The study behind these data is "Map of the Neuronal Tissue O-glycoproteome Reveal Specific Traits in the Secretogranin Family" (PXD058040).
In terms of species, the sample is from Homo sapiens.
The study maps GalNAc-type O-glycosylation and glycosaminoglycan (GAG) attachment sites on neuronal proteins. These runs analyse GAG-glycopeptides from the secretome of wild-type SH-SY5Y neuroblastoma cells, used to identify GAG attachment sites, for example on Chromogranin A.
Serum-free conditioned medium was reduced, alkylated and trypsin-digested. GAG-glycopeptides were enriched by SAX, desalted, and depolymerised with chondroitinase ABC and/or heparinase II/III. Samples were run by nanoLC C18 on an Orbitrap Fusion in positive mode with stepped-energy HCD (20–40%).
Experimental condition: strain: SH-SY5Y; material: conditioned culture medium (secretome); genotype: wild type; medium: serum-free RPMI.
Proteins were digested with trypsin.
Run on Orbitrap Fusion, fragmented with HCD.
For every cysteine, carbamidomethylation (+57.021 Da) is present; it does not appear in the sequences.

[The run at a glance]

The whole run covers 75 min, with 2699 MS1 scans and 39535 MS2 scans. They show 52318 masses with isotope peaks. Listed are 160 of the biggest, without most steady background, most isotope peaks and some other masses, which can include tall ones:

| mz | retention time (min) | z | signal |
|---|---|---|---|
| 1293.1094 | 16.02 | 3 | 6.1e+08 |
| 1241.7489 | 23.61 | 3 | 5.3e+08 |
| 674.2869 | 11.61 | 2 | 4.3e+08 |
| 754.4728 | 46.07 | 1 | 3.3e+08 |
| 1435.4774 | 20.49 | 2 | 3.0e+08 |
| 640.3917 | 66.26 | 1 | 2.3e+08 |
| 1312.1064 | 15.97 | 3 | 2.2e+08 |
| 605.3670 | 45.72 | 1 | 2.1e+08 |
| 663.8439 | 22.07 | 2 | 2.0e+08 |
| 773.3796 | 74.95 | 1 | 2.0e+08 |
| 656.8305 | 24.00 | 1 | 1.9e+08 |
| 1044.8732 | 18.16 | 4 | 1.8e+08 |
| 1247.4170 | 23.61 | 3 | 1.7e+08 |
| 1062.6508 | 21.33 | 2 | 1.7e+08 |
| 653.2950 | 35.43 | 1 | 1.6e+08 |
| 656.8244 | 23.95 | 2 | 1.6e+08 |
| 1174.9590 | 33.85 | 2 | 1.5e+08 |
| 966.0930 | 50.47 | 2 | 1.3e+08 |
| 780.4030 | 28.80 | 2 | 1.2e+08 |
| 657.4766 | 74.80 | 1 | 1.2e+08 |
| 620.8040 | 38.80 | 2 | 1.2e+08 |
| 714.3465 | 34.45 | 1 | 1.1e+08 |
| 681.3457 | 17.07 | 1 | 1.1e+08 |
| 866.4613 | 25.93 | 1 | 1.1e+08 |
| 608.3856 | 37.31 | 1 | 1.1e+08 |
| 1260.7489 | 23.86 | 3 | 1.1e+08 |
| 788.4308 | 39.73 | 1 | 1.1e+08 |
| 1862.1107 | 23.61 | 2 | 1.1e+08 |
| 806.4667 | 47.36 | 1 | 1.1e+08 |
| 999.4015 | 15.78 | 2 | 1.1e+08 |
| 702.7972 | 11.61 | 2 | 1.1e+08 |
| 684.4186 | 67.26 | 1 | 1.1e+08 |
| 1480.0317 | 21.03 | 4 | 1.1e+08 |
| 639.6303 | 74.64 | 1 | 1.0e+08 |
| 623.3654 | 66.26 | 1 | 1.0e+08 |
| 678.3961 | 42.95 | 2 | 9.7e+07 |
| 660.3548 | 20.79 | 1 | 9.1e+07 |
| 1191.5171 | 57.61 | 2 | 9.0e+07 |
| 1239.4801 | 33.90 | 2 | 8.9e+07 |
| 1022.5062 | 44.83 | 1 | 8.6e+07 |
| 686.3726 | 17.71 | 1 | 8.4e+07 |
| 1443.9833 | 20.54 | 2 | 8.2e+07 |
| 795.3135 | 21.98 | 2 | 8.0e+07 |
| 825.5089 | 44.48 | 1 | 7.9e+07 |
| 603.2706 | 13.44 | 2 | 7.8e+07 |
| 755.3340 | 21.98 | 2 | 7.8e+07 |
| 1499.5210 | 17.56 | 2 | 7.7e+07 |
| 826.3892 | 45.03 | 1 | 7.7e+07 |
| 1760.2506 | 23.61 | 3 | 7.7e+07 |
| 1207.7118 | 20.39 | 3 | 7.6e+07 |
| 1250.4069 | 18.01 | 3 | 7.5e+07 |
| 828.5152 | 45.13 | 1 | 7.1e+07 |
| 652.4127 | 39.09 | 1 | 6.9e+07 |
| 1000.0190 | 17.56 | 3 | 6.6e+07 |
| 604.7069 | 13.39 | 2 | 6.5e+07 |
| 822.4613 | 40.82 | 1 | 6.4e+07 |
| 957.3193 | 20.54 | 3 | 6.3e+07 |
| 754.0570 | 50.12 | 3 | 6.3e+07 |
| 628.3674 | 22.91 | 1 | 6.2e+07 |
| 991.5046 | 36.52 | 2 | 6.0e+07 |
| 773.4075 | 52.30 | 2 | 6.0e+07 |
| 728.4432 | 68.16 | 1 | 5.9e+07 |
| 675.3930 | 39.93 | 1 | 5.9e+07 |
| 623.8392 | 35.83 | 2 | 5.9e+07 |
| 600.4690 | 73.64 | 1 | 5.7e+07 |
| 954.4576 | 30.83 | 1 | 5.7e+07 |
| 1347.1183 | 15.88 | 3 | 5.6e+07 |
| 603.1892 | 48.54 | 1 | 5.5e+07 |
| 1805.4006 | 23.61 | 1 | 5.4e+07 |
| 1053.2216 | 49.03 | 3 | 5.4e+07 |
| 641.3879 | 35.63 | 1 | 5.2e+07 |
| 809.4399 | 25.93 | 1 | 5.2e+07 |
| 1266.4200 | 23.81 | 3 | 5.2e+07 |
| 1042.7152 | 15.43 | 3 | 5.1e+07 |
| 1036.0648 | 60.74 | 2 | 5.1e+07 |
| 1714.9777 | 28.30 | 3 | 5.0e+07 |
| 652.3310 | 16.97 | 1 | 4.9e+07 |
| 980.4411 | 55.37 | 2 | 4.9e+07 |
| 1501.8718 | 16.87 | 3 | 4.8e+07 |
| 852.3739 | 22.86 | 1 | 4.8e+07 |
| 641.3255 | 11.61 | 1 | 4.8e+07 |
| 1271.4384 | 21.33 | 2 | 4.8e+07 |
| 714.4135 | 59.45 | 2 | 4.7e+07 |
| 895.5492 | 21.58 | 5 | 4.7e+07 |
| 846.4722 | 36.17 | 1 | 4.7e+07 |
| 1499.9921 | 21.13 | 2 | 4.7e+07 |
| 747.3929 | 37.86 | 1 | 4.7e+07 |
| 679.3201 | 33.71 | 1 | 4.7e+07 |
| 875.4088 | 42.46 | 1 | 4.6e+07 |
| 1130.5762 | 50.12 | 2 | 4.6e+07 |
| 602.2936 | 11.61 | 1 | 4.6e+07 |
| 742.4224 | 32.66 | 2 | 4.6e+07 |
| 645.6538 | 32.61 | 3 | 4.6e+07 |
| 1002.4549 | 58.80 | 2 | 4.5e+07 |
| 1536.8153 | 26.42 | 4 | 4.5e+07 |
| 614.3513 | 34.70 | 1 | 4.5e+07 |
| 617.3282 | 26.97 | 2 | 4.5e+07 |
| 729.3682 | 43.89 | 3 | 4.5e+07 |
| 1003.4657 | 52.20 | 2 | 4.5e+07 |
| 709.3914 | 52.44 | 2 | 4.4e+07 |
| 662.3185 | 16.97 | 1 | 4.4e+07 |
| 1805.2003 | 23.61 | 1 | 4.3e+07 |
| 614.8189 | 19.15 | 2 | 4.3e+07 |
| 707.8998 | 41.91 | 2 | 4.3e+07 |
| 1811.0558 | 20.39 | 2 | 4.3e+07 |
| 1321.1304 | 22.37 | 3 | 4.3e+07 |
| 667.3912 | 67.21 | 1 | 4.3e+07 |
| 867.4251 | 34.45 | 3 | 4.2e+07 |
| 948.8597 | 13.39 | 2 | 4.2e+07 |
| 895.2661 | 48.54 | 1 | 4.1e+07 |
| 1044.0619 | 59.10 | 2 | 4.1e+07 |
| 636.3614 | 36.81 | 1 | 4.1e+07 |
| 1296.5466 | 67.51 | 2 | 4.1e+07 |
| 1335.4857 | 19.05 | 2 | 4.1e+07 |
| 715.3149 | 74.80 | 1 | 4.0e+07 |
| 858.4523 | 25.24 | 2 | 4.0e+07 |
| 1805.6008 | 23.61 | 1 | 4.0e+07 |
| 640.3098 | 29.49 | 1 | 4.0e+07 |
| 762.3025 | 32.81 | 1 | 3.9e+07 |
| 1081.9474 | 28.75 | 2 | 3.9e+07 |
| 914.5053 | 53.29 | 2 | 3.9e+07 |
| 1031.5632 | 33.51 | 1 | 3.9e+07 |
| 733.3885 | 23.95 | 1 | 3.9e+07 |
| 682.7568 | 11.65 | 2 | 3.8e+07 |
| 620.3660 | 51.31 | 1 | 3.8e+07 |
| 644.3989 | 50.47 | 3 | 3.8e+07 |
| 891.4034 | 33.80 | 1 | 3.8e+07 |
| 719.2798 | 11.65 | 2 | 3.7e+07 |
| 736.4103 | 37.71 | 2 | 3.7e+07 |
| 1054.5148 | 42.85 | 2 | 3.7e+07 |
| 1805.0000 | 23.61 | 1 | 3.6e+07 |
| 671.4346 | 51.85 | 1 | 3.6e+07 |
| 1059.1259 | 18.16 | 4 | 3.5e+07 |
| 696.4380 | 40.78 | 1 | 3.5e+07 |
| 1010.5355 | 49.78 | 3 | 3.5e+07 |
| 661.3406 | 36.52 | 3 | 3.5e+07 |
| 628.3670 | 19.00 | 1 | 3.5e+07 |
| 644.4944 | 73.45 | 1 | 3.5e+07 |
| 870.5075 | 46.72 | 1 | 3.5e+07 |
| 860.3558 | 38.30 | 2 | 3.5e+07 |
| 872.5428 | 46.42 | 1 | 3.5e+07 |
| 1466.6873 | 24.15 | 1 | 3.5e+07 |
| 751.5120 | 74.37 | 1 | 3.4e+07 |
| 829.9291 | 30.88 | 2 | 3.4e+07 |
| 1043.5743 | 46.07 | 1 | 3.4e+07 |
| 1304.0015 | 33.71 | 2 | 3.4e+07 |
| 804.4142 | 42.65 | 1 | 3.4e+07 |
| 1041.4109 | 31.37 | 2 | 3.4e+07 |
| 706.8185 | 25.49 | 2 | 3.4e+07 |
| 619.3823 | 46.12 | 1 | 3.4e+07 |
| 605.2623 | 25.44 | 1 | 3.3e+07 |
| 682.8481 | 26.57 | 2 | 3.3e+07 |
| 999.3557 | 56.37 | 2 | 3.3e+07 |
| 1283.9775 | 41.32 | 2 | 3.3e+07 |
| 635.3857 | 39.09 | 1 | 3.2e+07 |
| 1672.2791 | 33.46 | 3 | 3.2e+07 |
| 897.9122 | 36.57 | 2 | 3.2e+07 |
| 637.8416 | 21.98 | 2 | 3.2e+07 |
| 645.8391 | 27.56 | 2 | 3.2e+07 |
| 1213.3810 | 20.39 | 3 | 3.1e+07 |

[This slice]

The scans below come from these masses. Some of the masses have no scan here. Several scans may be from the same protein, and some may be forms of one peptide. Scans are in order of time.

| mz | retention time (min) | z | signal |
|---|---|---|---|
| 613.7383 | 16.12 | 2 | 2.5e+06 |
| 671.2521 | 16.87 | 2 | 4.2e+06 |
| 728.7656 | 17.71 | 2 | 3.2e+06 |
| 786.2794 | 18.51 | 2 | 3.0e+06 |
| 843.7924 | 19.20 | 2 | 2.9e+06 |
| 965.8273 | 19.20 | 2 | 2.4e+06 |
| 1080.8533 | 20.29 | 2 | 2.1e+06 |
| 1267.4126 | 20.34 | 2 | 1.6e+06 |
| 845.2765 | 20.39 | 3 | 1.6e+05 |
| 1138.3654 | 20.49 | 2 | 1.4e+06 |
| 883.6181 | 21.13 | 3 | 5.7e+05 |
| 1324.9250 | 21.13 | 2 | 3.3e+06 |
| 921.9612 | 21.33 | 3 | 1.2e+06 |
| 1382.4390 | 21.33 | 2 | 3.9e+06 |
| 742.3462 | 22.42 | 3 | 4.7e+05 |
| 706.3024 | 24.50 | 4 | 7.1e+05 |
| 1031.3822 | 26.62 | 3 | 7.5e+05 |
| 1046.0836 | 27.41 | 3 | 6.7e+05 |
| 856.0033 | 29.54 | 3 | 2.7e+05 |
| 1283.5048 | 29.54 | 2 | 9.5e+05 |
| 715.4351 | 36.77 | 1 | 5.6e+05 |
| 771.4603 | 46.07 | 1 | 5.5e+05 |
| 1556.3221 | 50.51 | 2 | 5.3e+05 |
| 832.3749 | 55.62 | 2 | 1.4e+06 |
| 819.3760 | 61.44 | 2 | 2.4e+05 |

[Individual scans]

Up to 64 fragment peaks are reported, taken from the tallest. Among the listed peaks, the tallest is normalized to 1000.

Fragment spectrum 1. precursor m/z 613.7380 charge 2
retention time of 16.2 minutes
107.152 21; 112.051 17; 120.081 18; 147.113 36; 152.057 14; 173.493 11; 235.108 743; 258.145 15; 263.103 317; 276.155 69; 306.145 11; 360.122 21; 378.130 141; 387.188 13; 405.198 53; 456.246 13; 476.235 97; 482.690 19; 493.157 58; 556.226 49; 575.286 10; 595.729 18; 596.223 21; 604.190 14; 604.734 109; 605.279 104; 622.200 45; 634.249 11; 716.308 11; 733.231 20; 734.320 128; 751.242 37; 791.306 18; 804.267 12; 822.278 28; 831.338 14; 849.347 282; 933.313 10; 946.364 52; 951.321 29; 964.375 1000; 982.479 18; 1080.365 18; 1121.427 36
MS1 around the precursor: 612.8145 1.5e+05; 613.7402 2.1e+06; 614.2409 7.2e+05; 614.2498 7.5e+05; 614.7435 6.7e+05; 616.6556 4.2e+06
Fragment assignments:
  120.081 imm F
  147.113 y1
  235.108 a2
  258.145 y2-H2O
  263.103 b2
  276.155 y2
  360.122 b3-H2O
  378.130 b3
  387.188 y3-H2O
  405.198 y3
  476.235 y4
  482.690 y8^2
  493.157 b4
  556.226 y9^2
  604.190 b5-H2O
  604.734 p-H2O^2
  605.279 y5
  622.200 b5
  716.308 y6-H2O
  733.231 b6-H2O
  734.320 y6
  751.242 b6
  804.267 b7-H2O
  822.278 b7
  831.338 y7-H2O
  849.347 y7
  933.313 b8-H2O
  946.364 y8-H2O
  951.321 b8
  964.375 y8
  1080.365 b9
Leading candidate: DFDDEEAEEK
P(correct): 99%

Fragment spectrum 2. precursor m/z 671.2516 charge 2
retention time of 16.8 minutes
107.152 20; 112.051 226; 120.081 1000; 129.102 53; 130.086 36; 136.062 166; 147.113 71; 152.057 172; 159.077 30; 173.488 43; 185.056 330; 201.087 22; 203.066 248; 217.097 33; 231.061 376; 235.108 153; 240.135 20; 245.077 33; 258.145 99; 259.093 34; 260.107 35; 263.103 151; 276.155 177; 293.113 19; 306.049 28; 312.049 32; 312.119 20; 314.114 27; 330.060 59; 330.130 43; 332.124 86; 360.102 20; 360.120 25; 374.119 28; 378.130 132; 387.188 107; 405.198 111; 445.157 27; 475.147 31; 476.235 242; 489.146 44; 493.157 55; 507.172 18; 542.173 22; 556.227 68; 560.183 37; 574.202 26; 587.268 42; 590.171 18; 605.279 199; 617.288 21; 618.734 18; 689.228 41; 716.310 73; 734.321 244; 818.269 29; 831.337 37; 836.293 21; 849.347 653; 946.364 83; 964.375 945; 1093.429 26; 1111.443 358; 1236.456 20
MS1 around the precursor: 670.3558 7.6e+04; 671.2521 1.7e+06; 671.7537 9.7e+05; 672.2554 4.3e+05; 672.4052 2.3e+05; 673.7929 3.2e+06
Compared with scan 1, the neutral mass is about 115.03 Da heavier. Shared peaks include scan 1's y2, y3, y4, y5, y6, y7, y8 and y9^2. Shifted by that mass: scan 1's b2 to 378.130 (b3 here), b3 to 493.157 (b4 here).
Fragment assignments:
  120.081 imm F
  129.102 y1-H2O
  130.086 y1-NH3
  147.113 y1
  201.087 int. EA
  203.066 a2
  231.061 b2
  235.108 int. DF-CO
  245.077 int. DE
  258.145 y2-H2O
  259.093 int. EE
  263.103 int. DF
  276.155 y2
  312.119 int. EEA-H2O
  330.130 int. EEA
  360.102 int. DDE
  360.120 b3-H2O
  374.119 int. DEE
  378.130 b3
  387.188 y3-H2O
  405.198 y3
  445.157 int. DEEA
  475.147 b4-H2O
  476.235 y4
  489.146 int. DDEE
  493.157 b4
  507.172 int. FDDE
  556.227 y9^2
  587.268 y5-H2O
  590.171 b5-H2O
  605.279 y5
  716.310 y6-H2O
  734.321 y6
  831.337 y7-H2O
  849.347 y7
  946.364 y8-H2O
  964.375 y8
  1093.429 y9-H2O
  1111.443 y9
Leading candidate: DDFDDEEAEEK
P(correct): 99%

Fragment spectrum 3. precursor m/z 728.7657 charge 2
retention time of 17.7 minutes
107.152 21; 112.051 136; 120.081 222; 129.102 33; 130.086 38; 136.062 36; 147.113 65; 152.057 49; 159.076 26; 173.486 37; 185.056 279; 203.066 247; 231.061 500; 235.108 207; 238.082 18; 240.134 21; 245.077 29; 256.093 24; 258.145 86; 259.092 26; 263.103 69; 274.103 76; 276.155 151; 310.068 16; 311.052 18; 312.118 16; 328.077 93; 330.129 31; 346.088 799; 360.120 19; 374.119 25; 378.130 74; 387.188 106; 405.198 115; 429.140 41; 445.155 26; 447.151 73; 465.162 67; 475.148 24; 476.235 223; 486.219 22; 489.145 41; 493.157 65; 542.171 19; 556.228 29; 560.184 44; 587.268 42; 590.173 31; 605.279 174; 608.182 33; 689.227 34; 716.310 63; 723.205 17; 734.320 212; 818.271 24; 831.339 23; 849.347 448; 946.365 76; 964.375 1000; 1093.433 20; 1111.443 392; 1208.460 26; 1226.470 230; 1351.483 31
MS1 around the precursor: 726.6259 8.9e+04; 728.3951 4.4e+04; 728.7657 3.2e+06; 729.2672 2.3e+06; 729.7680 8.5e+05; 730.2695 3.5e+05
Relative to scan 2, the neutral mass is about 115.03 Da heavier. The peaks in common include that scan's y3, y4, y5, y6, y7, y8, y9 and y9^2. Shifted by that mass: scan 2's b3 to 493.157 (b4 here), b4 to 608.182 (b5 here).
Fragment assignments:
  120.081 imm F
  129.102 y1-H2O
  130.086 y1-NH3
  147.113 y1
  203.066 a2
  231.061 b2
  235.108 int. DF-CO
  245.077 int. DE
  258.145 y2-H2O
  259.092 int. EE
  263.103 int. DF
  276.155 y2
  312.118 int. EEA-H2O
  328.077 b3-H2O
  330.129 int. EEA
  346.088 b3
  374.119 int. DEE
  378.130 int. DDF
  387.188 y3-H2O
  405.198 y3
  445.155 int. DEEA
  465.162 a4
  475.148 b4-H2O
  476.235 y4
  489.145 int. DDEE
  493.157 b4
  556.228 y9^2
  587.268 y5-H2O
  590.173 b5-H2O
  605.279 y5
  608.182 b5
  716.310 y6-H2O
  723.205 b6
  734.320 y6
  831.339 y7-H2O
  849.347 y7
  946.365 y8-H2O
  964.375 y8
  1093.433 y9-H2O
  1111.443 y9
  1208.460 y10-H2O
  1226.470 y10
Leading candidate: DDDFDDEEAEEK
P(correct): 99%

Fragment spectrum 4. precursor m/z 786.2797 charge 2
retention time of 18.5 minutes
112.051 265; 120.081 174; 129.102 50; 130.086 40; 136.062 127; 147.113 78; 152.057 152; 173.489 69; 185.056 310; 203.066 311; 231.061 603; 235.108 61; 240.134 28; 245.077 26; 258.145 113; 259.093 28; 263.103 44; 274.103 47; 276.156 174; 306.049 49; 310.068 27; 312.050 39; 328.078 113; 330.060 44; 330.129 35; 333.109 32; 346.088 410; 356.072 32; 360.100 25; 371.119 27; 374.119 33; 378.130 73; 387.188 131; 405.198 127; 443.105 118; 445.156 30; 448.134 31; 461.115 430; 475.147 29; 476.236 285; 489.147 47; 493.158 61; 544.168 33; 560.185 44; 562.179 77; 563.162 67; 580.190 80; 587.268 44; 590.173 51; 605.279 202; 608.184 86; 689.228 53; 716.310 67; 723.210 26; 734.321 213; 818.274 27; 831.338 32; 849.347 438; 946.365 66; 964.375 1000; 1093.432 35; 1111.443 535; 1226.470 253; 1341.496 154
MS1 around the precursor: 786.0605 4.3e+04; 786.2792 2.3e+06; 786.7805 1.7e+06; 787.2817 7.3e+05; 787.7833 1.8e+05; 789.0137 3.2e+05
Compared with scan 3, the neutral mass is about 115.03 Da heavier. The peaks in common include scan 3's y3, y4, y5, y6, y7, y8, y9 and y10. Moved by the same mass: scan 3's b4 to 608.184 (b5 here), b5 to 723.210 (b6 here).
Fragment assignments:
  120.081 imm F
  129.102 y1-H2O
  130.086 y1-NH3
  147.113 y1
  203.066 a2
  231.061 b2
  235.108 int. DF-CO
  245.077 int. DE
  258.145 y2-H2O
  259.093 int. EE
  263.103 int. DF
  276.156 y2
  328.078 b3-H2O
  330.129 int. EEA
  346.088 b3
  374.119 int. DEE
  378.130 int. DDF
  387.188 y3-H2O
  405.198 y3
  443.105 b4-H2O
  445.156 int. DEEA
  461.115 b4
  476.236 y4
  489.147 int. DDEE
  493.158 int. DDDF
  580.190 a5
  587.268 y5-H2O
  590.173 b5-H2O
  605.279 y5
  608.184 b5
  716.310 y6-H2O
  723.210 b6
  734.321 y6
  831.338 y7-H2O
  849.347 y7
  946.365 y8-H2O
  964.375 y8
  1093.432 y9-H2O
  1111.443 y9
  1226.470 y10
  1341.496 y11
Leading candidate: DDDDFDDEEAEEK
P(correct): 99%

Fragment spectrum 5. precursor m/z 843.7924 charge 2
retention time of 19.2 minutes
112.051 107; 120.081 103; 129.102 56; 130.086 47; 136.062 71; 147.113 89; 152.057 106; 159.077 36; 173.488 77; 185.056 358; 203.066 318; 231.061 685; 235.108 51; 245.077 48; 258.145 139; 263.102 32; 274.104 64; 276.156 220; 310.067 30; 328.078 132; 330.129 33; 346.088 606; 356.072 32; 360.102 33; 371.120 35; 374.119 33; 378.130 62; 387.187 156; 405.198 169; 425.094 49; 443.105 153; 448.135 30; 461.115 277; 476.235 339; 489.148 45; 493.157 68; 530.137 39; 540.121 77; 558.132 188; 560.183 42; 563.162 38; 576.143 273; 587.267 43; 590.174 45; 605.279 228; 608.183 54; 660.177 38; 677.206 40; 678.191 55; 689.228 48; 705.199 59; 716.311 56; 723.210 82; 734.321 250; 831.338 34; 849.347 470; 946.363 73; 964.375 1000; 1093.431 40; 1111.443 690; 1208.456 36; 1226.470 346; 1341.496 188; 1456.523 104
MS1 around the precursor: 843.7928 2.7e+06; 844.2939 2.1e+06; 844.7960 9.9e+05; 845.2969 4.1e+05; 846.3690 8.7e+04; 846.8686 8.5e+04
Relative to scan 4, the neutral mass is about 115.03 Da heavier. Shared peaks include that scan's y4, y5, y6, y7, y8, y9, y10 and y11. Shifted by that mass: that scan's b5 to 723.210 (b6 here).
Fragment assignments:
  120.081 imm F
  129.102 y1-H2O
  130.086 y1-NH3
  147.113 y1
  203.066 a2
  231.061 b2
  235.108 int. DF-CO
  245.077 int. DE
  258.145 y2-H2O
  263.102 int. DF
  276.156 y2
  328.078 b3-H2O
  330.129 int. EEA
  346.088 b3
  360.102 int. DDE
  374.119 int. DEE
  378.130 int. DDF
  387.187 y3-H2O
  405.198 y3
  443.105 b4-H2O
  461.115 b4
  476.235 y4
  489.148 int. DDEE
  493.157 int. DDDF
  558.132 b5-H2O
  576.143 b5
  587.267 y5-H2O
  605.279 y5
  705.199 b6-H2O
  716.311 y6-H2O
  723.210 b6
  734.321 y6
  831.338 y7-H2O
  849.347 y7
  946.363 y8-H2O
  964.375 y8
  1093.431 y9-H2O
  1111.443 y9
  1208.456 y10-H2O
  1226.470 y10
  1341.496 y11
  1456.523 y12
Leading candidate: DDDDDFDDEEAEEK
P(correct): 99%

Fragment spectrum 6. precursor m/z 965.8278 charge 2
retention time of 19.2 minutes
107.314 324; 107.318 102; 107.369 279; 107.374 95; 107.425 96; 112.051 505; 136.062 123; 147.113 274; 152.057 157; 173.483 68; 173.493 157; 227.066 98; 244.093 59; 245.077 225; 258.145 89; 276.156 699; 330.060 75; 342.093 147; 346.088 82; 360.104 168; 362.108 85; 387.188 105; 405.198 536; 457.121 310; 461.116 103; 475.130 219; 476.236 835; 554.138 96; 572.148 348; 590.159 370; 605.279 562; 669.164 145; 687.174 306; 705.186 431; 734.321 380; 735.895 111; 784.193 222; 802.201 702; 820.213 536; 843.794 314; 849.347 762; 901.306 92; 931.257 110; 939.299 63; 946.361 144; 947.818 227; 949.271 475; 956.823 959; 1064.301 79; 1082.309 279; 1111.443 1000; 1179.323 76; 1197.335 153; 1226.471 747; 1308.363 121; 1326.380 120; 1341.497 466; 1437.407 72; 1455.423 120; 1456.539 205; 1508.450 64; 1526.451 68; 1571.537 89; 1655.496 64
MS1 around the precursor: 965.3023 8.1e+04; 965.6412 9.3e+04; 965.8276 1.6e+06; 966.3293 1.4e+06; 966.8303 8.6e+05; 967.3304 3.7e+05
Compared with scan 5, the neutral mass is about 244.07 Da heavier. The two peak together, so the shorter may have broken off the longer in the ion source. The peaks in common include scan 5's y3, y4, y5, y6, y7, y9, y10 and y11. Shifted by that mass: scan 5's b2 to 475.130 (b4 here), b3 to 590.159 (b5 here), b4 to 705.186 (b6 here), b5 to 820.213 (b7 here).
Fragment assignments:
  147.113 y1
  227.066 b2-H2O
  245.077 b2
  258.145 y2-H2O
  276.156 y2
  342.093 b3-H2O
  346.088 int. DDD
  360.104 b3
  387.188 y3-H2O
  405.198 y3
  457.121 b4-H2O
  461.116 int. DDDD
  475.130 b4
  476.236 y4
  572.148 b5-H2O
  590.159 b5
  605.279 y5
  687.174 b6-H2O
  705.186 b6
  734.321 y6
  802.201 b7-H2O
  820.213 b7
  843.794 y14^2
  849.347 y7
  901.306 y15^2
  946.361 y8-H2O
  949.271 b8-H2O
  956.823 p-H2O^2
  1064.301 b9-H2O
  1082.309 b9
  1111.443 y9
  1179.323 b10-H2O
  1197.335 b10
  1226.471 y10
  1308.363 b11-H2O
  1326.380 b11
  1341.497 y11
  1437.407 b12-H2O
  1455.423 b12
  1508.450 b13-H2O
  1526.451 b13
  1655.496 b14
Leading candidate: EDDDDDDFDDEEAEEK
P(correct): 99%

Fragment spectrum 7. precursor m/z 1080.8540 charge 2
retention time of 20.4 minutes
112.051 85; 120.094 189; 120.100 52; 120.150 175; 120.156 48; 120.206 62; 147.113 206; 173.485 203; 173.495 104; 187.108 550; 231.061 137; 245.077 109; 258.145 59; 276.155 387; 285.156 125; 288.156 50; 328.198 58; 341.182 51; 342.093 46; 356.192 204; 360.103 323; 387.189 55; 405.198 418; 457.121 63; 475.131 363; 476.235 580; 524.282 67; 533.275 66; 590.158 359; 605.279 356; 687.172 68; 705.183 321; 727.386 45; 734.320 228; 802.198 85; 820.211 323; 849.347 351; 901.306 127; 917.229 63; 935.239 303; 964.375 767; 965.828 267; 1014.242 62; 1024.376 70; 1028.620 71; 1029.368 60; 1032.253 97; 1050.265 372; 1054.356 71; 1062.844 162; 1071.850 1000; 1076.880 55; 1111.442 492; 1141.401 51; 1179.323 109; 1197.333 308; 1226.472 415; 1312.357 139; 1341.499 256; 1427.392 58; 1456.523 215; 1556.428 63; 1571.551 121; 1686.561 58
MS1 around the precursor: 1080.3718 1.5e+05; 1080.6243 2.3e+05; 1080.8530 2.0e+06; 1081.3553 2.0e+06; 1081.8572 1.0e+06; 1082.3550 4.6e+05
Compared with scan 6, this peptide measures about 230.05 Da heavier. Recurring here: scan 6's y4, y5, y6, y7, y9, y10, y11 and y15^2. Shifted by that mass: scan 6's b2 to 475.131 (b4 here), b3 to 590.158 (b5 here), b4 to 705.183 (b6 here), b5 to 820.211 (b7 here), b6 to 935.239 (b8 here).
Fragment assignments:
  147.113 y1
  231.061 b2
  245.077 int. DE
  258.145 y2-H2O
  276.155 y2
  342.093 b3-H2O
  360.103 b3
  387.189 y3-H2O
  405.198 y3
  457.121 b4-H2O
  475.131 b4
  476.235 y4
  590.158 b5
  605.279 y5
  687.172 b6-H2O
  705.183 b6
  734.320 y6
  802.198 b7-H2O
  820.211 b7
  849.347 y7
  901.306 y15^2
  917.229 b8-H2O
  935.239 b8
  964.375 y8
  965.828 y16^2
  1032.253 b9-H2O
  1050.265 b9
  1071.850 p-H2O^2
  1111.442 y9
  1179.323 b10-H2O
  1197.333 b10
  1226.472 y10
  1312.357 b11
  1341.499 y11
  1427.392 b12
  1456.523 y12
  1556.428 b13
  1571.551 y13
Leading candidate: DDEDDDDDDFDDEEAEEK
P(correct): 99%

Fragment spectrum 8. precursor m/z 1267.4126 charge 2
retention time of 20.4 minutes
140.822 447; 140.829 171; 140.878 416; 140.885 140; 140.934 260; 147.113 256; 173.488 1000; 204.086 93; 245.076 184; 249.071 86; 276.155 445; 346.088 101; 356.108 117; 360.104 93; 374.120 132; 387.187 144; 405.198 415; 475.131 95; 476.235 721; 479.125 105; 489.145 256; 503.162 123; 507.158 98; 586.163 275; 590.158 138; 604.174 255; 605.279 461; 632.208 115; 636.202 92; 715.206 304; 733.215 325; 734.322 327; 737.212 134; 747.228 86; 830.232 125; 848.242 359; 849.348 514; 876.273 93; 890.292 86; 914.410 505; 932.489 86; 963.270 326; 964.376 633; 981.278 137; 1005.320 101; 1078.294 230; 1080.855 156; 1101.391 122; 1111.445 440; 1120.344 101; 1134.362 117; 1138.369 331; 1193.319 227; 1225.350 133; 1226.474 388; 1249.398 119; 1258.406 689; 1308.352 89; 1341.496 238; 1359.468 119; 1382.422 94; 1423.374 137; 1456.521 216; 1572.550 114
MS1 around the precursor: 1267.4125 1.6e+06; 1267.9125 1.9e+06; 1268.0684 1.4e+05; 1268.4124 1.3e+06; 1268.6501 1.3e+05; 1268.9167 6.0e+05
Relative to scan 7, the neutral mass is about 373.12 Da heavier. Shared peaks include scan 7's y5, y6, y7, y8, y9, y10, y11 and y12. Shifted by that mass: scan 7's b2 to 604.174 (b5 here), b3 to 733.215 (b6 here), b4 to 848.242 (b7 here), b5 to 963.270 (b8 here), b6 to 1078.294 (b9 here).
Fragment assignments:
  147.113 y1
  245.076 int. ED
  276.155 y2
  346.088 int. DDD
  356.108 b3-H2O
  360.104 int. EDD
  374.120 b3
  387.187 y3-H2O
  405.198 y3
  475.131 int. EDDD
  476.235 y4
  489.145 b4
  586.163 b5-H2O
  604.174 b5
  605.279 y5
  715.206 b6-H2O
  733.215 b6
  734.322 y6
  830.232 b7-H2O
  848.242 b7
  849.348 y7
  963.270 b8
  964.376 y8
  1078.294 b9
  1080.855 y18^2
  1111.445 y9
  1138.369 y19^2
  1193.319 b10
  1226.474 y10
  1258.406 p-H2O^2
  1308.352 b11
  1341.496 y11
  1423.374 b12
  1456.521 y12
Leading candidate: EEDDDEDDDDDDFDDEEAEEK
P(correct): 99%

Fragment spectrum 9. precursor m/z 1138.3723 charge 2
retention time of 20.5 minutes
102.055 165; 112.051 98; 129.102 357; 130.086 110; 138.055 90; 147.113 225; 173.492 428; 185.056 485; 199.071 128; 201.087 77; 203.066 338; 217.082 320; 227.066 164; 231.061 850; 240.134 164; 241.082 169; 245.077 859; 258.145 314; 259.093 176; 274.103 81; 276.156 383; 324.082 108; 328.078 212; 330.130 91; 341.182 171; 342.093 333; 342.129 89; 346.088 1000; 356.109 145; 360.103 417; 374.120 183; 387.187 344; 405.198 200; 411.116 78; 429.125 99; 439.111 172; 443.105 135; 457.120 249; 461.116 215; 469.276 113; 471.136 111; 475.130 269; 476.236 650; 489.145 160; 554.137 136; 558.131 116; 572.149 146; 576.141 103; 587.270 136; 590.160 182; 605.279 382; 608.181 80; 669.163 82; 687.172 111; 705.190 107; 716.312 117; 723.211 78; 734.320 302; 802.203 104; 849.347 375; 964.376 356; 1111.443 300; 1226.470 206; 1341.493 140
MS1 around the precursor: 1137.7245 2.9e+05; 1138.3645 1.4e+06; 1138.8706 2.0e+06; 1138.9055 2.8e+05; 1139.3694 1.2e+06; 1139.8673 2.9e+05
Relative to scan 7, the neutral mass is about 115.04 Da heavier. Shared peaks include that scan's y4, y5, y6, y7, y8, y9, y10 and y11. Shifted by that mass: scan 7's b3 to 475.130 (b4 here), b4 to 590.160 (b5 here), b5 to 705.190 (b6 here).
Fragment assignments:
  102.055 imm E
  129.102 y1-H2O
  130.086 y1-NH3
  147.113 y1
  201.087 int. EA
  203.066 a2
  217.082 int. DE-CO
  227.066 int. DE-H2O
  231.061 b2
  241.082 int. EE-H2O
  245.077 int. DE
  258.145 y2-H2O
  259.093 int. EE
  276.156 y2
  328.078 b3-H2O
  330.130 int. EEA
  342.093 int. DDE-H2O
  346.088 b3
  356.109 int. DEE-H2O
  360.103 int. DDE
  374.120 int. DEE
  387.187 y3-H2O
  405.198 y3
  457.120 b4-H2O
  461.116 int. DDDD
  475.130 b4
  476.236 y4
  489.145 int. DDEE
  572.149 b5-H2O
  587.270 y5-H2O
  590.160 b5
  605.279 y5
  687.172 b6-H2O
  705.190 b6
  716.312 y6-H2O
  734.320 y6
  802.203 b7-H2O
  849.347 y7
  964.376 y8
  1111.443 y9
  1226.470 y10
  1341.493 y11
Leading candidate: DDDEDDDDDDFDDEEAEEK
P(correct): 99%

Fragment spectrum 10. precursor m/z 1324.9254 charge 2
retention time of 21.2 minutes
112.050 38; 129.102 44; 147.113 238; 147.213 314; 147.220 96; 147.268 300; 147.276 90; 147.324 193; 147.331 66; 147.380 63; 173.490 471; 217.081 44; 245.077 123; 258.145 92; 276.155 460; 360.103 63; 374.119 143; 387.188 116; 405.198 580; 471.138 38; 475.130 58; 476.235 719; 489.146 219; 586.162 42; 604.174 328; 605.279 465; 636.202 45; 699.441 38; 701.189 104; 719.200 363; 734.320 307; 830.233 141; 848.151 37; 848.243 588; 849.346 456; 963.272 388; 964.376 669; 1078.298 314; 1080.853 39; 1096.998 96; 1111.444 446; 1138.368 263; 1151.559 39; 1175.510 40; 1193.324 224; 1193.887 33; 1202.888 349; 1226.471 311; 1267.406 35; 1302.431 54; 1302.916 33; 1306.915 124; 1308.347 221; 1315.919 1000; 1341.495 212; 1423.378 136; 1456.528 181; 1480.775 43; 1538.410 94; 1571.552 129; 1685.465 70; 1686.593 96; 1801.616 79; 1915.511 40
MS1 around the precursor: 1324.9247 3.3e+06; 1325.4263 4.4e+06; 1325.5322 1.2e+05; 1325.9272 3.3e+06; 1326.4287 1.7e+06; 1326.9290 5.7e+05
Relative to scan 8, the neutral mass is about 115.03 Da heavier. Shared peaks include scan 8's y7, y8, y9, y10, y11, y12, y18^2 and y19^2. Moved by the same mass: that scan's b3 to 489.146 (b4 here), b4 to 604.174 (b5 here), b5 to 719.200 (b6 here), b6 to 848.243 (b7 here), b7 to 963.272 (b8 here).
Fragment assignments:
  129.102 y1-H2O
  147.113 y1
  217.081 a2
  245.077 b2
  258.145 y2-H2O
  276.155 y2
  360.103 int. EDD
  374.119 b3
  387.188 y3-H2O
  405.198 y3
  471.138 b4-H2O
  475.130 int. EDDD
  476.235 y4
  489.146 b4
  586.162 b5-H2O
  604.174 b5
  605.279 y5
  701.189 b6-H2O
  719.200 b6
  734.320 y6
  830.233 b7-H2O
  848.243 b7
  849.346 y7
  963.272 b8
  964.376 y8
  1078.298 b9
  1080.853 y18^2
  1111.444 y9
  1138.368 y19^2
  1193.324 b10
  1193.887 y20-H2O^2
  1202.888 y20^2
  1226.471 y10
  1267.406 y21^2
  1308.347 b11
  1315.919 p-H2O^2
  1341.495 y11
  1423.378 b12
  1456.528 y12
  1538.410 b13
  1571.552 y13
  1685.465 b14
  1801.616 y15
  1915.511 b16
Leading candidate: DEEDDDEDDDDDDFDDEEAEEK
P(correct): 99%

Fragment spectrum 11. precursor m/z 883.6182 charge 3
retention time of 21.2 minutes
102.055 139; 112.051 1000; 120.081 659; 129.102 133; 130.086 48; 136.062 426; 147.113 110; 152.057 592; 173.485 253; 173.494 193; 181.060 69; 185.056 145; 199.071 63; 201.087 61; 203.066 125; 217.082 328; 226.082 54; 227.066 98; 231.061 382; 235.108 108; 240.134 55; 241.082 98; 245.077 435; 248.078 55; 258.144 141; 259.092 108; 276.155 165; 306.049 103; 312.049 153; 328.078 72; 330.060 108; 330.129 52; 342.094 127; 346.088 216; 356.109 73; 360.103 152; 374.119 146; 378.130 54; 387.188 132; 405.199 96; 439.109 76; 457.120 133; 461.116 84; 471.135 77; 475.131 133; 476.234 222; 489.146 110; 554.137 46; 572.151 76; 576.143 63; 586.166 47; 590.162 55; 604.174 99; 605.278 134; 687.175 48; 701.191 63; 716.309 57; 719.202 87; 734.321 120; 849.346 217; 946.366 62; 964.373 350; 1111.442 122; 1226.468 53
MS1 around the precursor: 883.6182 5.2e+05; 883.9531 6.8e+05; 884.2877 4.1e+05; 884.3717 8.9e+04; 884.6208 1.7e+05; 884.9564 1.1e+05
The same neutral mass as scan 10, in a different charge state and at about the same time. Recurring here: scan 10's y3, y4, y5, y6, y7, y8, y9 and y10.
Fragment assignments:
  102.055 imm E
  120.081 imm F
  129.102 y1-H2O
  130.086 y1-NH3
  147.113 y1
  201.087 int. EA
  203.066 int. DD-CO
  217.082 a2
  227.066 b2-H2O
  231.061 int. DD
  241.082 int. EE-H2O
  245.077 b2
  258.144 y2-H2O
  259.092 int. EE
  276.155 y2
  330.129 int. EEA
  342.094 int. EDD-H2O
  346.088 int. DDD
  356.109 b3-H2O
  360.103 int. EDD
  374.119 b3
  378.130 int. DDF
  387.188 y3-H2O
  405.199 y3
  461.116 int. DDDD
  471.135 b4-H2O
  475.131 int. EDDD
  476.234 y4
  489.146 b4
  586.166 b5-H2O
  604.174 b5
  605.278 y5
  701.191 b6-H2O
  716.309 y6-H2O
  719.202 b6
  734.321 y6
  849.346 y7
  946.366 y8-H2O
  964.373 y8
  1111.442 y9
  1226.468 y10
Leading candidate: DEEDDDEDDDDDDFDDEEAEEK
P(correct): 99%

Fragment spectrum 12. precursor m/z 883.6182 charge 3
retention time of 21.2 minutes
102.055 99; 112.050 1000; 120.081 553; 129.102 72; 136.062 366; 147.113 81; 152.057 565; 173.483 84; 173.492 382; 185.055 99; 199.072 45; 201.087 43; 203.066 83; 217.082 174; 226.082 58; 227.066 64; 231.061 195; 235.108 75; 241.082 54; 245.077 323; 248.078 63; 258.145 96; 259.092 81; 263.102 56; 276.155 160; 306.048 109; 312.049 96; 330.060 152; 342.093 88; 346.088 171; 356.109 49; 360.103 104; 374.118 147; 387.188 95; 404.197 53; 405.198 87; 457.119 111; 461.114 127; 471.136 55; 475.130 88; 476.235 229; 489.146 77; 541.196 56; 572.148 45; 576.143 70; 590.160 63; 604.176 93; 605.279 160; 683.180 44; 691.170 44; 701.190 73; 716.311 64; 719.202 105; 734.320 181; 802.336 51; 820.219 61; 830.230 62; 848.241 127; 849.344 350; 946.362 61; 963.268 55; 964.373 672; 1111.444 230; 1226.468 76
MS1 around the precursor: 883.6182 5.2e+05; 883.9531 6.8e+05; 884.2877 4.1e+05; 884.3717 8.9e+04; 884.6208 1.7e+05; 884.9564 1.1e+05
The same precursor as scan 11 and at about the same time. Shared peaks include that scan's y3, y4, y5, y6, y7, y8, y9 and y10.
Fragment assignments:
  102.055 imm E
  120.081 imm F
  129.102 y1-H2O
  147.113 y1
  201.087 int. EA
  203.066 int. DD-CO
  217.082 a2
  227.066 b2-H2O
  231.061 int. DD
  235.108 int. DF-CO
  241.082 int. EE-H2O
  245.077 b2
  258.145 y2-H2O
  259.092 int. EE
  263.102 int. DF
  276.155 y2
  342.093 int. EDD-H2O
  346.088 int. DDD
  356.109 b3-H2O
  360.103 int. EDD
  374.118 b3
  387.188 y3-H2O
  405.198 y3
  461.114 int. DDDD
  471.136 b4-H2O
  475.130 int. EDDD
  476.235 y4
  489.146 b4
  604.176 b5
  605.279 y5
  701.190 b6-H2O
  716.311 y6-H2O
  719.202 b6
  734.320 y6
  830.230 b7-H2O
  848.241 b7
  849.344 y7
  946.362 y8-H2O
  963.268 b8
  964.373 y8
  1111.444 y9
  1226.468 y10
Leading candidate: DEEDDDEDDDDDDFDDEEAEEK
P(correct): 99%

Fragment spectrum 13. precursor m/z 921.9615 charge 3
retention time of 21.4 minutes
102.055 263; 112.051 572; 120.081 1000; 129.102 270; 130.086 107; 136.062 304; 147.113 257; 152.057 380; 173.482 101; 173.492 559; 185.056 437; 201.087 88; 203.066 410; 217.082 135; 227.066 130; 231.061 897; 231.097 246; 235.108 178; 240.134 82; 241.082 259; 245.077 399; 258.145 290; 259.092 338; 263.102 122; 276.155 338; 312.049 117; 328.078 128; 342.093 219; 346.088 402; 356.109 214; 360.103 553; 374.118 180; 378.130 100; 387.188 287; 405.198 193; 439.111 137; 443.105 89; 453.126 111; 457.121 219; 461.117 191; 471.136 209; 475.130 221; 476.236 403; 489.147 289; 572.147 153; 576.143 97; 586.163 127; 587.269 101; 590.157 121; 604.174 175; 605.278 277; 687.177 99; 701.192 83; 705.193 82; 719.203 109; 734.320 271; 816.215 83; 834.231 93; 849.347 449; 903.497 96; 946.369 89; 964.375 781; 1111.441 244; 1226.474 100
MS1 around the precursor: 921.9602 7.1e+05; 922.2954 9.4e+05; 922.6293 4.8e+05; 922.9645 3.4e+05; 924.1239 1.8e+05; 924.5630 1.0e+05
Against scan 10, this peptide measures about 115.03 Da heavier. Shared peaks include scan 10's y3, y4, y5, y6, y7, y8, y9 and y10. Moved by the same mass: scan 10's b2 to 360.103 (b3 here), b3 to 489.147 (b4 here), b4 to 604.174 (b5 here), b5 to 719.203 (b6 here), b6 to 834.231 (b7 here).
Fragment assignments:
  102.055 imm E
  120.081 imm F
  129.102 y1-H2O
  130.086 y1-NH3
  147.113 y1
  201.087 int. EA
  203.066 a2
  217.082 int. DE-CO
  227.066 int. DE-H2O
  231.061 b2
  231.097 int. EE-CO
  235.108 int. DF-CO
  241.082 int. EE-H2O
  245.077 int. DE
  258.145 y2-H2O
  259.092 int. EE
  263.102 int. DF
  276.155 y2
  342.093 b3-H2O
  346.088 int. DDD
  356.109 int. DEE-H2O
  360.103 b3
  374.118 int. DEE
  378.130 int. DDF
  387.188 y3-H2O
  405.198 y3
  461.117 int. DDDD
  471.136 b4-H2O
  475.130 int. EDDD
  476.236 y4
  489.147 b4
  586.163 b5-H2O
  587.269 y5-H2O
  604.174 b5
  605.278 y5
  701.192 b6-H2O
  719.203 b6
  734.320 y6
  816.215 b7-H2O
  834.231 b7
  849.347 y7
  946.369 y8-H2O
  964.375 y8
  1111.441 y9
  1226.474 y10
Leading candidate: DDEEDDDEDDDDDDFDDEEAEEK
P(correct): 99%

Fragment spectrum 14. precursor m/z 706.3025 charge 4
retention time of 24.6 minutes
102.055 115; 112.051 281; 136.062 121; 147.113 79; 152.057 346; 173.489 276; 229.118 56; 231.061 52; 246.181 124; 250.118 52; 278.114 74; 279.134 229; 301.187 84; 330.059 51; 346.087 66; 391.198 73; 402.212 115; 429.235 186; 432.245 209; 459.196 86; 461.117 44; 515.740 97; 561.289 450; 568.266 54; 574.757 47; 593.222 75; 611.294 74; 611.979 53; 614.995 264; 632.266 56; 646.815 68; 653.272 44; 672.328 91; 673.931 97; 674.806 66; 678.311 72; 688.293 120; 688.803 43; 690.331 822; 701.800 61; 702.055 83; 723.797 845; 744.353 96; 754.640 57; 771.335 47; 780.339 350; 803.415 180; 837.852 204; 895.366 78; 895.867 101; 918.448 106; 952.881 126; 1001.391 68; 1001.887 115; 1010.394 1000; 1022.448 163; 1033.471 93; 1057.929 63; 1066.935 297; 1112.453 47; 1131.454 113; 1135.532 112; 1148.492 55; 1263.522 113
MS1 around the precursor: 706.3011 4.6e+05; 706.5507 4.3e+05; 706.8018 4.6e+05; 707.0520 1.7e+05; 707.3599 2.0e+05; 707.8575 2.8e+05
Fragment assignments:
  102.055 imm E
  147.113 y1
  229.118 int. ID
  231.061 int. DD
  246.181 y2
  346.087 int. DDD
  402.212 y7^2
  432.245 y4
  459.196 b8^2
  461.117 int. DDDD
  515.740 b9^2
  561.289 y5
  574.757 y10^2
  632.266 y11^2
  673.931 b18^3
  688.803 y12^2
  690.331 y6
  701.800 p-H2O^4
  702.055 p-H2O^4+i
  723.797 b13^2
  754.640 b20^3
  771.335 b14-H2O^2
  780.339 b14^2
  803.415 y7
  837.852 b15^2
  895.366 b16^2
  895.867 b16^2+i
  918.448 y8
  952.881 b17^2
  1001.391 b18-H2O^2
  1001.887 b18-NH3^2
  1010.394 b18^2
  1033.471 y9
  1057.929 b19-H2O^2
  1066.935 b19^2
  1131.454 b20^2
  1148.492 y10
  1263.522 y11
Leading candidate: KKEDDDGEIDDGEIDDDDLEEGEVK
P(correct): 99%

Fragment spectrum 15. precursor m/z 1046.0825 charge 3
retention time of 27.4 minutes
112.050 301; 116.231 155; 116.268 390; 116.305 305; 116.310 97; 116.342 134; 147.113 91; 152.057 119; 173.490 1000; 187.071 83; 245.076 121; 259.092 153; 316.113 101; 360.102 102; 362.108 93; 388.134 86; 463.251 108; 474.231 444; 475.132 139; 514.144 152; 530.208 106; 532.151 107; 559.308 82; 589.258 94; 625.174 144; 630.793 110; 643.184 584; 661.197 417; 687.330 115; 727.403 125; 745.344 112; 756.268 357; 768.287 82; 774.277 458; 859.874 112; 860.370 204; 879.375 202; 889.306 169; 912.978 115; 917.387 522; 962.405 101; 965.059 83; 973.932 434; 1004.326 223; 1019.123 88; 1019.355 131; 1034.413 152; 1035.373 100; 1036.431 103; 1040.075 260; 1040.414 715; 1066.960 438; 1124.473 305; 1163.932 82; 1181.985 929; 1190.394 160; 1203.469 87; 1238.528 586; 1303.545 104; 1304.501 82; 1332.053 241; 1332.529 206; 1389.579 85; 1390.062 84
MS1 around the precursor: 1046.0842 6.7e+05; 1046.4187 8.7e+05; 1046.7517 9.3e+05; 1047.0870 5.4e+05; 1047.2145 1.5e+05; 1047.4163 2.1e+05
Fragment assignments:
  187.071 int. GE
  245.076 b2
  259.092 int. EE
  316.113 int. EEG
  360.102 b3
  474.231 y4
  475.132 b4
  514.144 b5-H2O
  532.151 b5
  589.258 y5
  630.793 y11^2
  643.184 b6-H2O
  661.197 b6
  687.330 y12^2
  756.268 b7-H2O
  774.277 b7
  859.874 y15^2
  860.370 y15^2+i
  889.306 b8
  917.387 y16^2
  973.932 y17^2
  1004.326 b9
  1040.075 p-H2O^3
  1040.414 p-NH3^3
  1066.960 y19^2
  1124.473 y20^2
  1181.985 y21^2
  1190.394 b11
  1238.528 y22^2
Leading candidate: EDDDGEIDDGEIDDDDLEEGEVKDPSDR
P(correct): 98%

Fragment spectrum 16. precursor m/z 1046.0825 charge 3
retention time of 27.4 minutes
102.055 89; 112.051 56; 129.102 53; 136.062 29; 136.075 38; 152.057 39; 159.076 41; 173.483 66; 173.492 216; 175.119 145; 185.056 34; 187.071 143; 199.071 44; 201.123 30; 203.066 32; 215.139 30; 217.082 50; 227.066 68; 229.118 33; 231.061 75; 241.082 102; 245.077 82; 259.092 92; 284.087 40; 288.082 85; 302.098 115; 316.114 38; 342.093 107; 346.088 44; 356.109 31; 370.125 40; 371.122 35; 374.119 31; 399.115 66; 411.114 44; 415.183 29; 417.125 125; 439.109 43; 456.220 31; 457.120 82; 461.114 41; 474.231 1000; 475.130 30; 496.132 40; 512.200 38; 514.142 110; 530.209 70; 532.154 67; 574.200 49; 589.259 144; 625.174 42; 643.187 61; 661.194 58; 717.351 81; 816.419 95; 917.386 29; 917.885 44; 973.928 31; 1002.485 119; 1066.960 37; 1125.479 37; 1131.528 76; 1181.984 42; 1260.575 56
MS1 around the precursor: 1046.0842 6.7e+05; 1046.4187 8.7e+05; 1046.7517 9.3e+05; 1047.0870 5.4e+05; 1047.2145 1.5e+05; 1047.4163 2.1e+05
The same precursor as scan 15 and at about the same time. The peaks in common include scan 15's b5, b6, y4, y5, y16^2, y17^2, y19^2 and y21^2.
Fragment assignments:
  102.055 a1
  159.076 int. GE-CO
  175.119 y1
  185.056 int. SD-H2O
  187.071 int. GE
  201.123 int. ID-CO
  203.066 int. SD
  217.082 a2
  227.066 b2-H2O
  229.118 int. ID
  231.061 int. DD
  241.082 int. EE-H2O
  245.077 b2
  259.092 int. EE
  284.087 int. DGE-H2O
  288.082 int. DDG
  302.098 int. DGE
  316.114 int. EEG
  342.093 b3-H2O
  346.088 int. DDD
  415.183 int. DGEI
  417.125 int. DDGE
  456.220 y4-H2O
  457.120 b4-H2O
  461.114 int. DDDD
  474.231 y4
  475.130 b4
  514.142 b5-H2O
  532.154 b5
  589.259 y5
  643.187 b6-H2O
  661.194 b6
  717.351 y6
  816.419 y7
  917.386 y16^2
  917.885 y16^2+i
  973.928 y17^2
  1002.485 y9
  1066.960 y19^2
  1131.528 y10
  1181.984 y21^2
  1260.575 y11
Leading candidate: EDDDGEIDDGEIDDDDLEEGEVKDPSDR
P(correct): 99%

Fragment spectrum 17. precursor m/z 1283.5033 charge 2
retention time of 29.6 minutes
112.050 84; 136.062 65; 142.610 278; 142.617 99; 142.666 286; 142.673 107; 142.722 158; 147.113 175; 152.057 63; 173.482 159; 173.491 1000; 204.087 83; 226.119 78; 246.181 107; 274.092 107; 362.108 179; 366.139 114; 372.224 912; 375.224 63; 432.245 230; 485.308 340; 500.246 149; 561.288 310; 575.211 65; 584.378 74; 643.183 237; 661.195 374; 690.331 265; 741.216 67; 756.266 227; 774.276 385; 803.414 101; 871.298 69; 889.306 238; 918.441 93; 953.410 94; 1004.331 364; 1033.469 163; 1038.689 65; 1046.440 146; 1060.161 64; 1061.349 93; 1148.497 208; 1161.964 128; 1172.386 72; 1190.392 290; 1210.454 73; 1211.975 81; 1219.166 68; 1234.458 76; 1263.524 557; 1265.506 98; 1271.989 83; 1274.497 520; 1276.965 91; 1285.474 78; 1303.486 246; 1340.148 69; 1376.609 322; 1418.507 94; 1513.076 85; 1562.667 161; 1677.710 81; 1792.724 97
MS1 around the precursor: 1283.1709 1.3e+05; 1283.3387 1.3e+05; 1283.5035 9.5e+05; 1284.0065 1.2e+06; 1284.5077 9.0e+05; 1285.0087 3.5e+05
Compared with scan 14, this peptide measures about 256.19 Da lighter. The peaks in common include that scan's y4, y5, y6, y7, y8, y9, y10 and y11.
Fragment assignments:
  147.113 y1
  246.181 y2
  375.224 y3
  432.245 y4
  561.288 y5
  643.183 b6-H2O
  661.195 b6
  690.331 y6
  756.266 b7-H2O
  774.276 b7
  803.414 y7
  871.298 b8-H2O
  889.306 b8
  918.441 y8
  953.410 y17^2
  1004.331 b9
  1033.469 y9
  1046.440 y19^2
  1061.349 b10
  1148.497 y10
  1172.386 b11-H2O
  1190.392 b11
  1263.524 y11
  1274.497 p-H2O^2
  1285.474 b12-H2O
  1303.486 b12
  1376.609 y12
  1418.507 b13
  1562.667 y14
  1677.710 y15
  1792.724 y16
Leading candidate: EDDDGEIDDGEIDDDDLEEGEVK
P(correct): 99%

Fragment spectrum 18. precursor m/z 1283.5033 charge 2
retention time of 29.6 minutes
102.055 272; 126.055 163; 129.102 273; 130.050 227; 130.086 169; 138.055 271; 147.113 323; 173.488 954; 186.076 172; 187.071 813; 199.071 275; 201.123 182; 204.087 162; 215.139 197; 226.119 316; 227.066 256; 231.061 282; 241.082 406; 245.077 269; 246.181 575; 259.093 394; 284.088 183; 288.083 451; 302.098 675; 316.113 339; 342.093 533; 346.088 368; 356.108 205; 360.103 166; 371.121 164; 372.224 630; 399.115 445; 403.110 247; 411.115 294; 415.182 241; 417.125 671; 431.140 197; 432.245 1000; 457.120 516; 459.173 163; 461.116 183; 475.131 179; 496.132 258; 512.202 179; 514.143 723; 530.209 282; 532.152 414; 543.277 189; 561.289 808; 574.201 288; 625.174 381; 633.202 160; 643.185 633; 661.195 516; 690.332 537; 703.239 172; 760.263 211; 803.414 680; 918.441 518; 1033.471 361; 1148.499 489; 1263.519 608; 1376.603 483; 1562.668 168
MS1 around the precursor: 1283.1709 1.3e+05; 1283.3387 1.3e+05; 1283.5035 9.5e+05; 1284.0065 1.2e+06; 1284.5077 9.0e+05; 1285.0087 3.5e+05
Same precursor as scan 17 and at about the same time. Recurring here: scan 17's y6, y7, y8, y9, y10, y11, y12 and y14.
Fragment assignments:
  102.055 a1
  129.102 y1-H2O
  130.086 y1-NH3
  147.113 y1
  187.071 int. GE
  227.066 b2-H2O
  231.061 int. DD
  241.082 int. EE-H2O
  245.077 b2
  246.181 y2
  259.093 int. EE
  284.088 int. DGE-H2O
  288.083 int. DDG
  302.098 int. DGE
  316.113 int. EEG
  342.093 b3-H2O
  346.088 int. DDD
  360.103 b3
  403.110 int. DDDG
  415.182 int. DGEI
  417.125 int. DDGE
  432.245 y4
  457.120 b4-H2O
  459.173 int. IDDD
  461.116 int. DDDD
  475.131 b4
  514.143 b5-H2O
  532.152 b5
  543.277 y5-H2O
  561.289 y5
  633.202 a6
  643.185 b6-H2O
  661.195 b6
  690.332 y6
  803.414 y7
  918.441 y8
  1033.471 y9
  1148.499 y10
  1263.519 y11
  1376.603 y12
  1562.668 y14
Leading candidate: EDDDGEIDDGEIDDDDLEEGEVK
P(correct): 99%

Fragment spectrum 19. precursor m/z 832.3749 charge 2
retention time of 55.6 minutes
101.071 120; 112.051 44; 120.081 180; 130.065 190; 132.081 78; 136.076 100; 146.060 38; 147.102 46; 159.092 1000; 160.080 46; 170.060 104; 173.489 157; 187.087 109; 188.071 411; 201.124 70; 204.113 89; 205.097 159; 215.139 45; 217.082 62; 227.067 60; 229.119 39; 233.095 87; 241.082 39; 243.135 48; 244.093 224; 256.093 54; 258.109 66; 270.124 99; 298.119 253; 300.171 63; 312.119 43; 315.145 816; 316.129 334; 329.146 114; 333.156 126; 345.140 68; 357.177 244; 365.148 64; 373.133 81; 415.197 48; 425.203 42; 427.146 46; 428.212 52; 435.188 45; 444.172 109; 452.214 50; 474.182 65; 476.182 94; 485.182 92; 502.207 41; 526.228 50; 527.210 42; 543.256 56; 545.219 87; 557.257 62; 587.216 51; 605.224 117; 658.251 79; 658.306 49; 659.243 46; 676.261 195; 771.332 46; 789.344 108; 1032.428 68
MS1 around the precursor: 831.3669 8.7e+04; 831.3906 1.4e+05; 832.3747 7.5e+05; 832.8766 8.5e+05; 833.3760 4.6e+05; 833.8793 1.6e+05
Fragment assignments:
  101.071 imm Q
  159.092 imm W
  187.087 y1-H2O
  205.097 y1
  233.095 b2
  315.145 y2-H2O
  316.129 y2-NH3
  329.146 int. QEA
  333.156 y2
  345.140 int. TDQ
  357.177 int. IQD
  373.133 int. DQE
  415.197 int. DLW
  428.212 int. AIQD
  444.172 int. DQEA
  474.182 int. TDQE
  476.182 b4
  502.207 y3-NH3
  543.256 int. QDLW
  587.216 b5-H2O
  605.224 b5
  658.251 b6-H2O
  676.261 b6
  771.332 b7-H2O
  789.344 b7
  1032.428 b9
Leading candidate: MTDQEAIQDLWQW
P(correct): 99%

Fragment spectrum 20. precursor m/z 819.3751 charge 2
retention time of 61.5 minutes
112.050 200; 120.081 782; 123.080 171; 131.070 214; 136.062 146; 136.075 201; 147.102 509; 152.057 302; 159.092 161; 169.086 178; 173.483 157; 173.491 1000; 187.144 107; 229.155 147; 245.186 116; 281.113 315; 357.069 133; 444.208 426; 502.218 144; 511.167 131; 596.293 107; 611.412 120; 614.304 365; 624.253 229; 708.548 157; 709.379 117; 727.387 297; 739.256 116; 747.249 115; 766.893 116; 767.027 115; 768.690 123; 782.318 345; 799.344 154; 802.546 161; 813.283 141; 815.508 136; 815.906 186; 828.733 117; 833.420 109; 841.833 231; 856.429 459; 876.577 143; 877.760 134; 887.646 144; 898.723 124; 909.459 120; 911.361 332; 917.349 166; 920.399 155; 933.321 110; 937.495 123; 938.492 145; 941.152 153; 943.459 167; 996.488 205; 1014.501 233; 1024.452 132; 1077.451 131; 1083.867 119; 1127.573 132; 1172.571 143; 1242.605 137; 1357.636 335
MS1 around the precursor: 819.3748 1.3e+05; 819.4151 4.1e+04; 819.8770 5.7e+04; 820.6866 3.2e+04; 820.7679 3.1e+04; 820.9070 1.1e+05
Fragment assignments:
  120.081 imm F
  281.113 y2
  511.167 y4
  596.293 b5-H2O
  614.304 b5
  624.253 y5
  709.379 b6-H2O
  727.387 b6
  782.318 y7
  856.429 b7
  911.361 y8
  943.459 b8
  996.488 b9-H2O
  1014.501 b9
  1024.452 y9
  1127.573 b10
  1242.605 b11
  1357.636 b12
Leading candidate: ELEELLESALDDFD
P(correct): 99%

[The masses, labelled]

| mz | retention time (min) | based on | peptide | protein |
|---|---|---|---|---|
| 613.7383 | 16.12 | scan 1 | DFDDEEAEEK | NPM1 |
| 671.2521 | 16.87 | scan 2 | DDFDDEEAEEK | NPM1 |
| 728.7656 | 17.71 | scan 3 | DDDFDDEEAEEK | NPM1 |
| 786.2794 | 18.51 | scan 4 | DDDDFDDEEAEEK | NPM1 |
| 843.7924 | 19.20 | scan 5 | DDDDDFDDEEAEEK | NPM1 |
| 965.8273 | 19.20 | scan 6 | EDDDDDDFDDEEAEEK | NPM1 |
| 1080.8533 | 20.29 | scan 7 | DDEDDDDDDFDDEEAEEK | NPM1 |
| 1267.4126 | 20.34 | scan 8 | EEDDDEDDDDDDFDDEEAEEK | NPM1 |
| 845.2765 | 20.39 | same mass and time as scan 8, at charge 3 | EEDDDEDDDDDDFDDEEAEEK | NPM1 |
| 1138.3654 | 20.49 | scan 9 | DDDEDDDDDDFDDEEAEEK | NPM1 |
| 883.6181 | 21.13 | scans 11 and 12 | DEEDDDEDDDDDDFDDEEAEEK | NPM1 |
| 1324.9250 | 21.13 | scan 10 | DEEDDDEDDDDDDFDDEEAEEK | NPM1 |
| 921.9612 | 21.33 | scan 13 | DDEEDDDEDDDDDDFDDEEAEEK | NPM1 |
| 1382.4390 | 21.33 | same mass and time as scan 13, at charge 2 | DDEEDDDEDDDDDDFDDEEAEEK | NPM1 |
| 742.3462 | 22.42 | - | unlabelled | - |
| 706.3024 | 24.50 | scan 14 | KKEDDDGEIDDGEIDDDDLEEGEVK | ZC3H18 |
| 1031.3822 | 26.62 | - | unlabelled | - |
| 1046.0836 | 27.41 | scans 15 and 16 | EDDDGEIDDGEIDDDDLEEGEVKDPSDR | ZC3H18 |
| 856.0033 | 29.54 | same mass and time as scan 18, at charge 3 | EDDDGEIDDGEIDDDDLEEGEVK | ZC3H18 |
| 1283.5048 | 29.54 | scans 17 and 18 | EDDDGEIDDGEIDDDDLEEGEVK | ZC3H18 |
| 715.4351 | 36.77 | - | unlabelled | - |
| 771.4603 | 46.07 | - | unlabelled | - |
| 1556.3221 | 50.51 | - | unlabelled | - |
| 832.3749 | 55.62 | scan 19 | MTDQEAIQDLWQW | NPM1 |
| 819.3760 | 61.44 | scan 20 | ELEELLESALDDFD | PEX19 |

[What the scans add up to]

- Scans 1, 2, 3, 4, 5, 6, 7, 8, 9, 10, 11, 12, 13 and 19: 12 peptides of Nucleophosmin (NPM1, P06748). These scans cover residues 167-189 and 278-290 of its 294 residues.
- Scans 14, 15, 16, 17 and 18: 3 peptides of Zinc finger CCCH domain-containing protein 18 (ZC3H18, Q86VM9). These scans cover residues 187-216 of its 953 residues.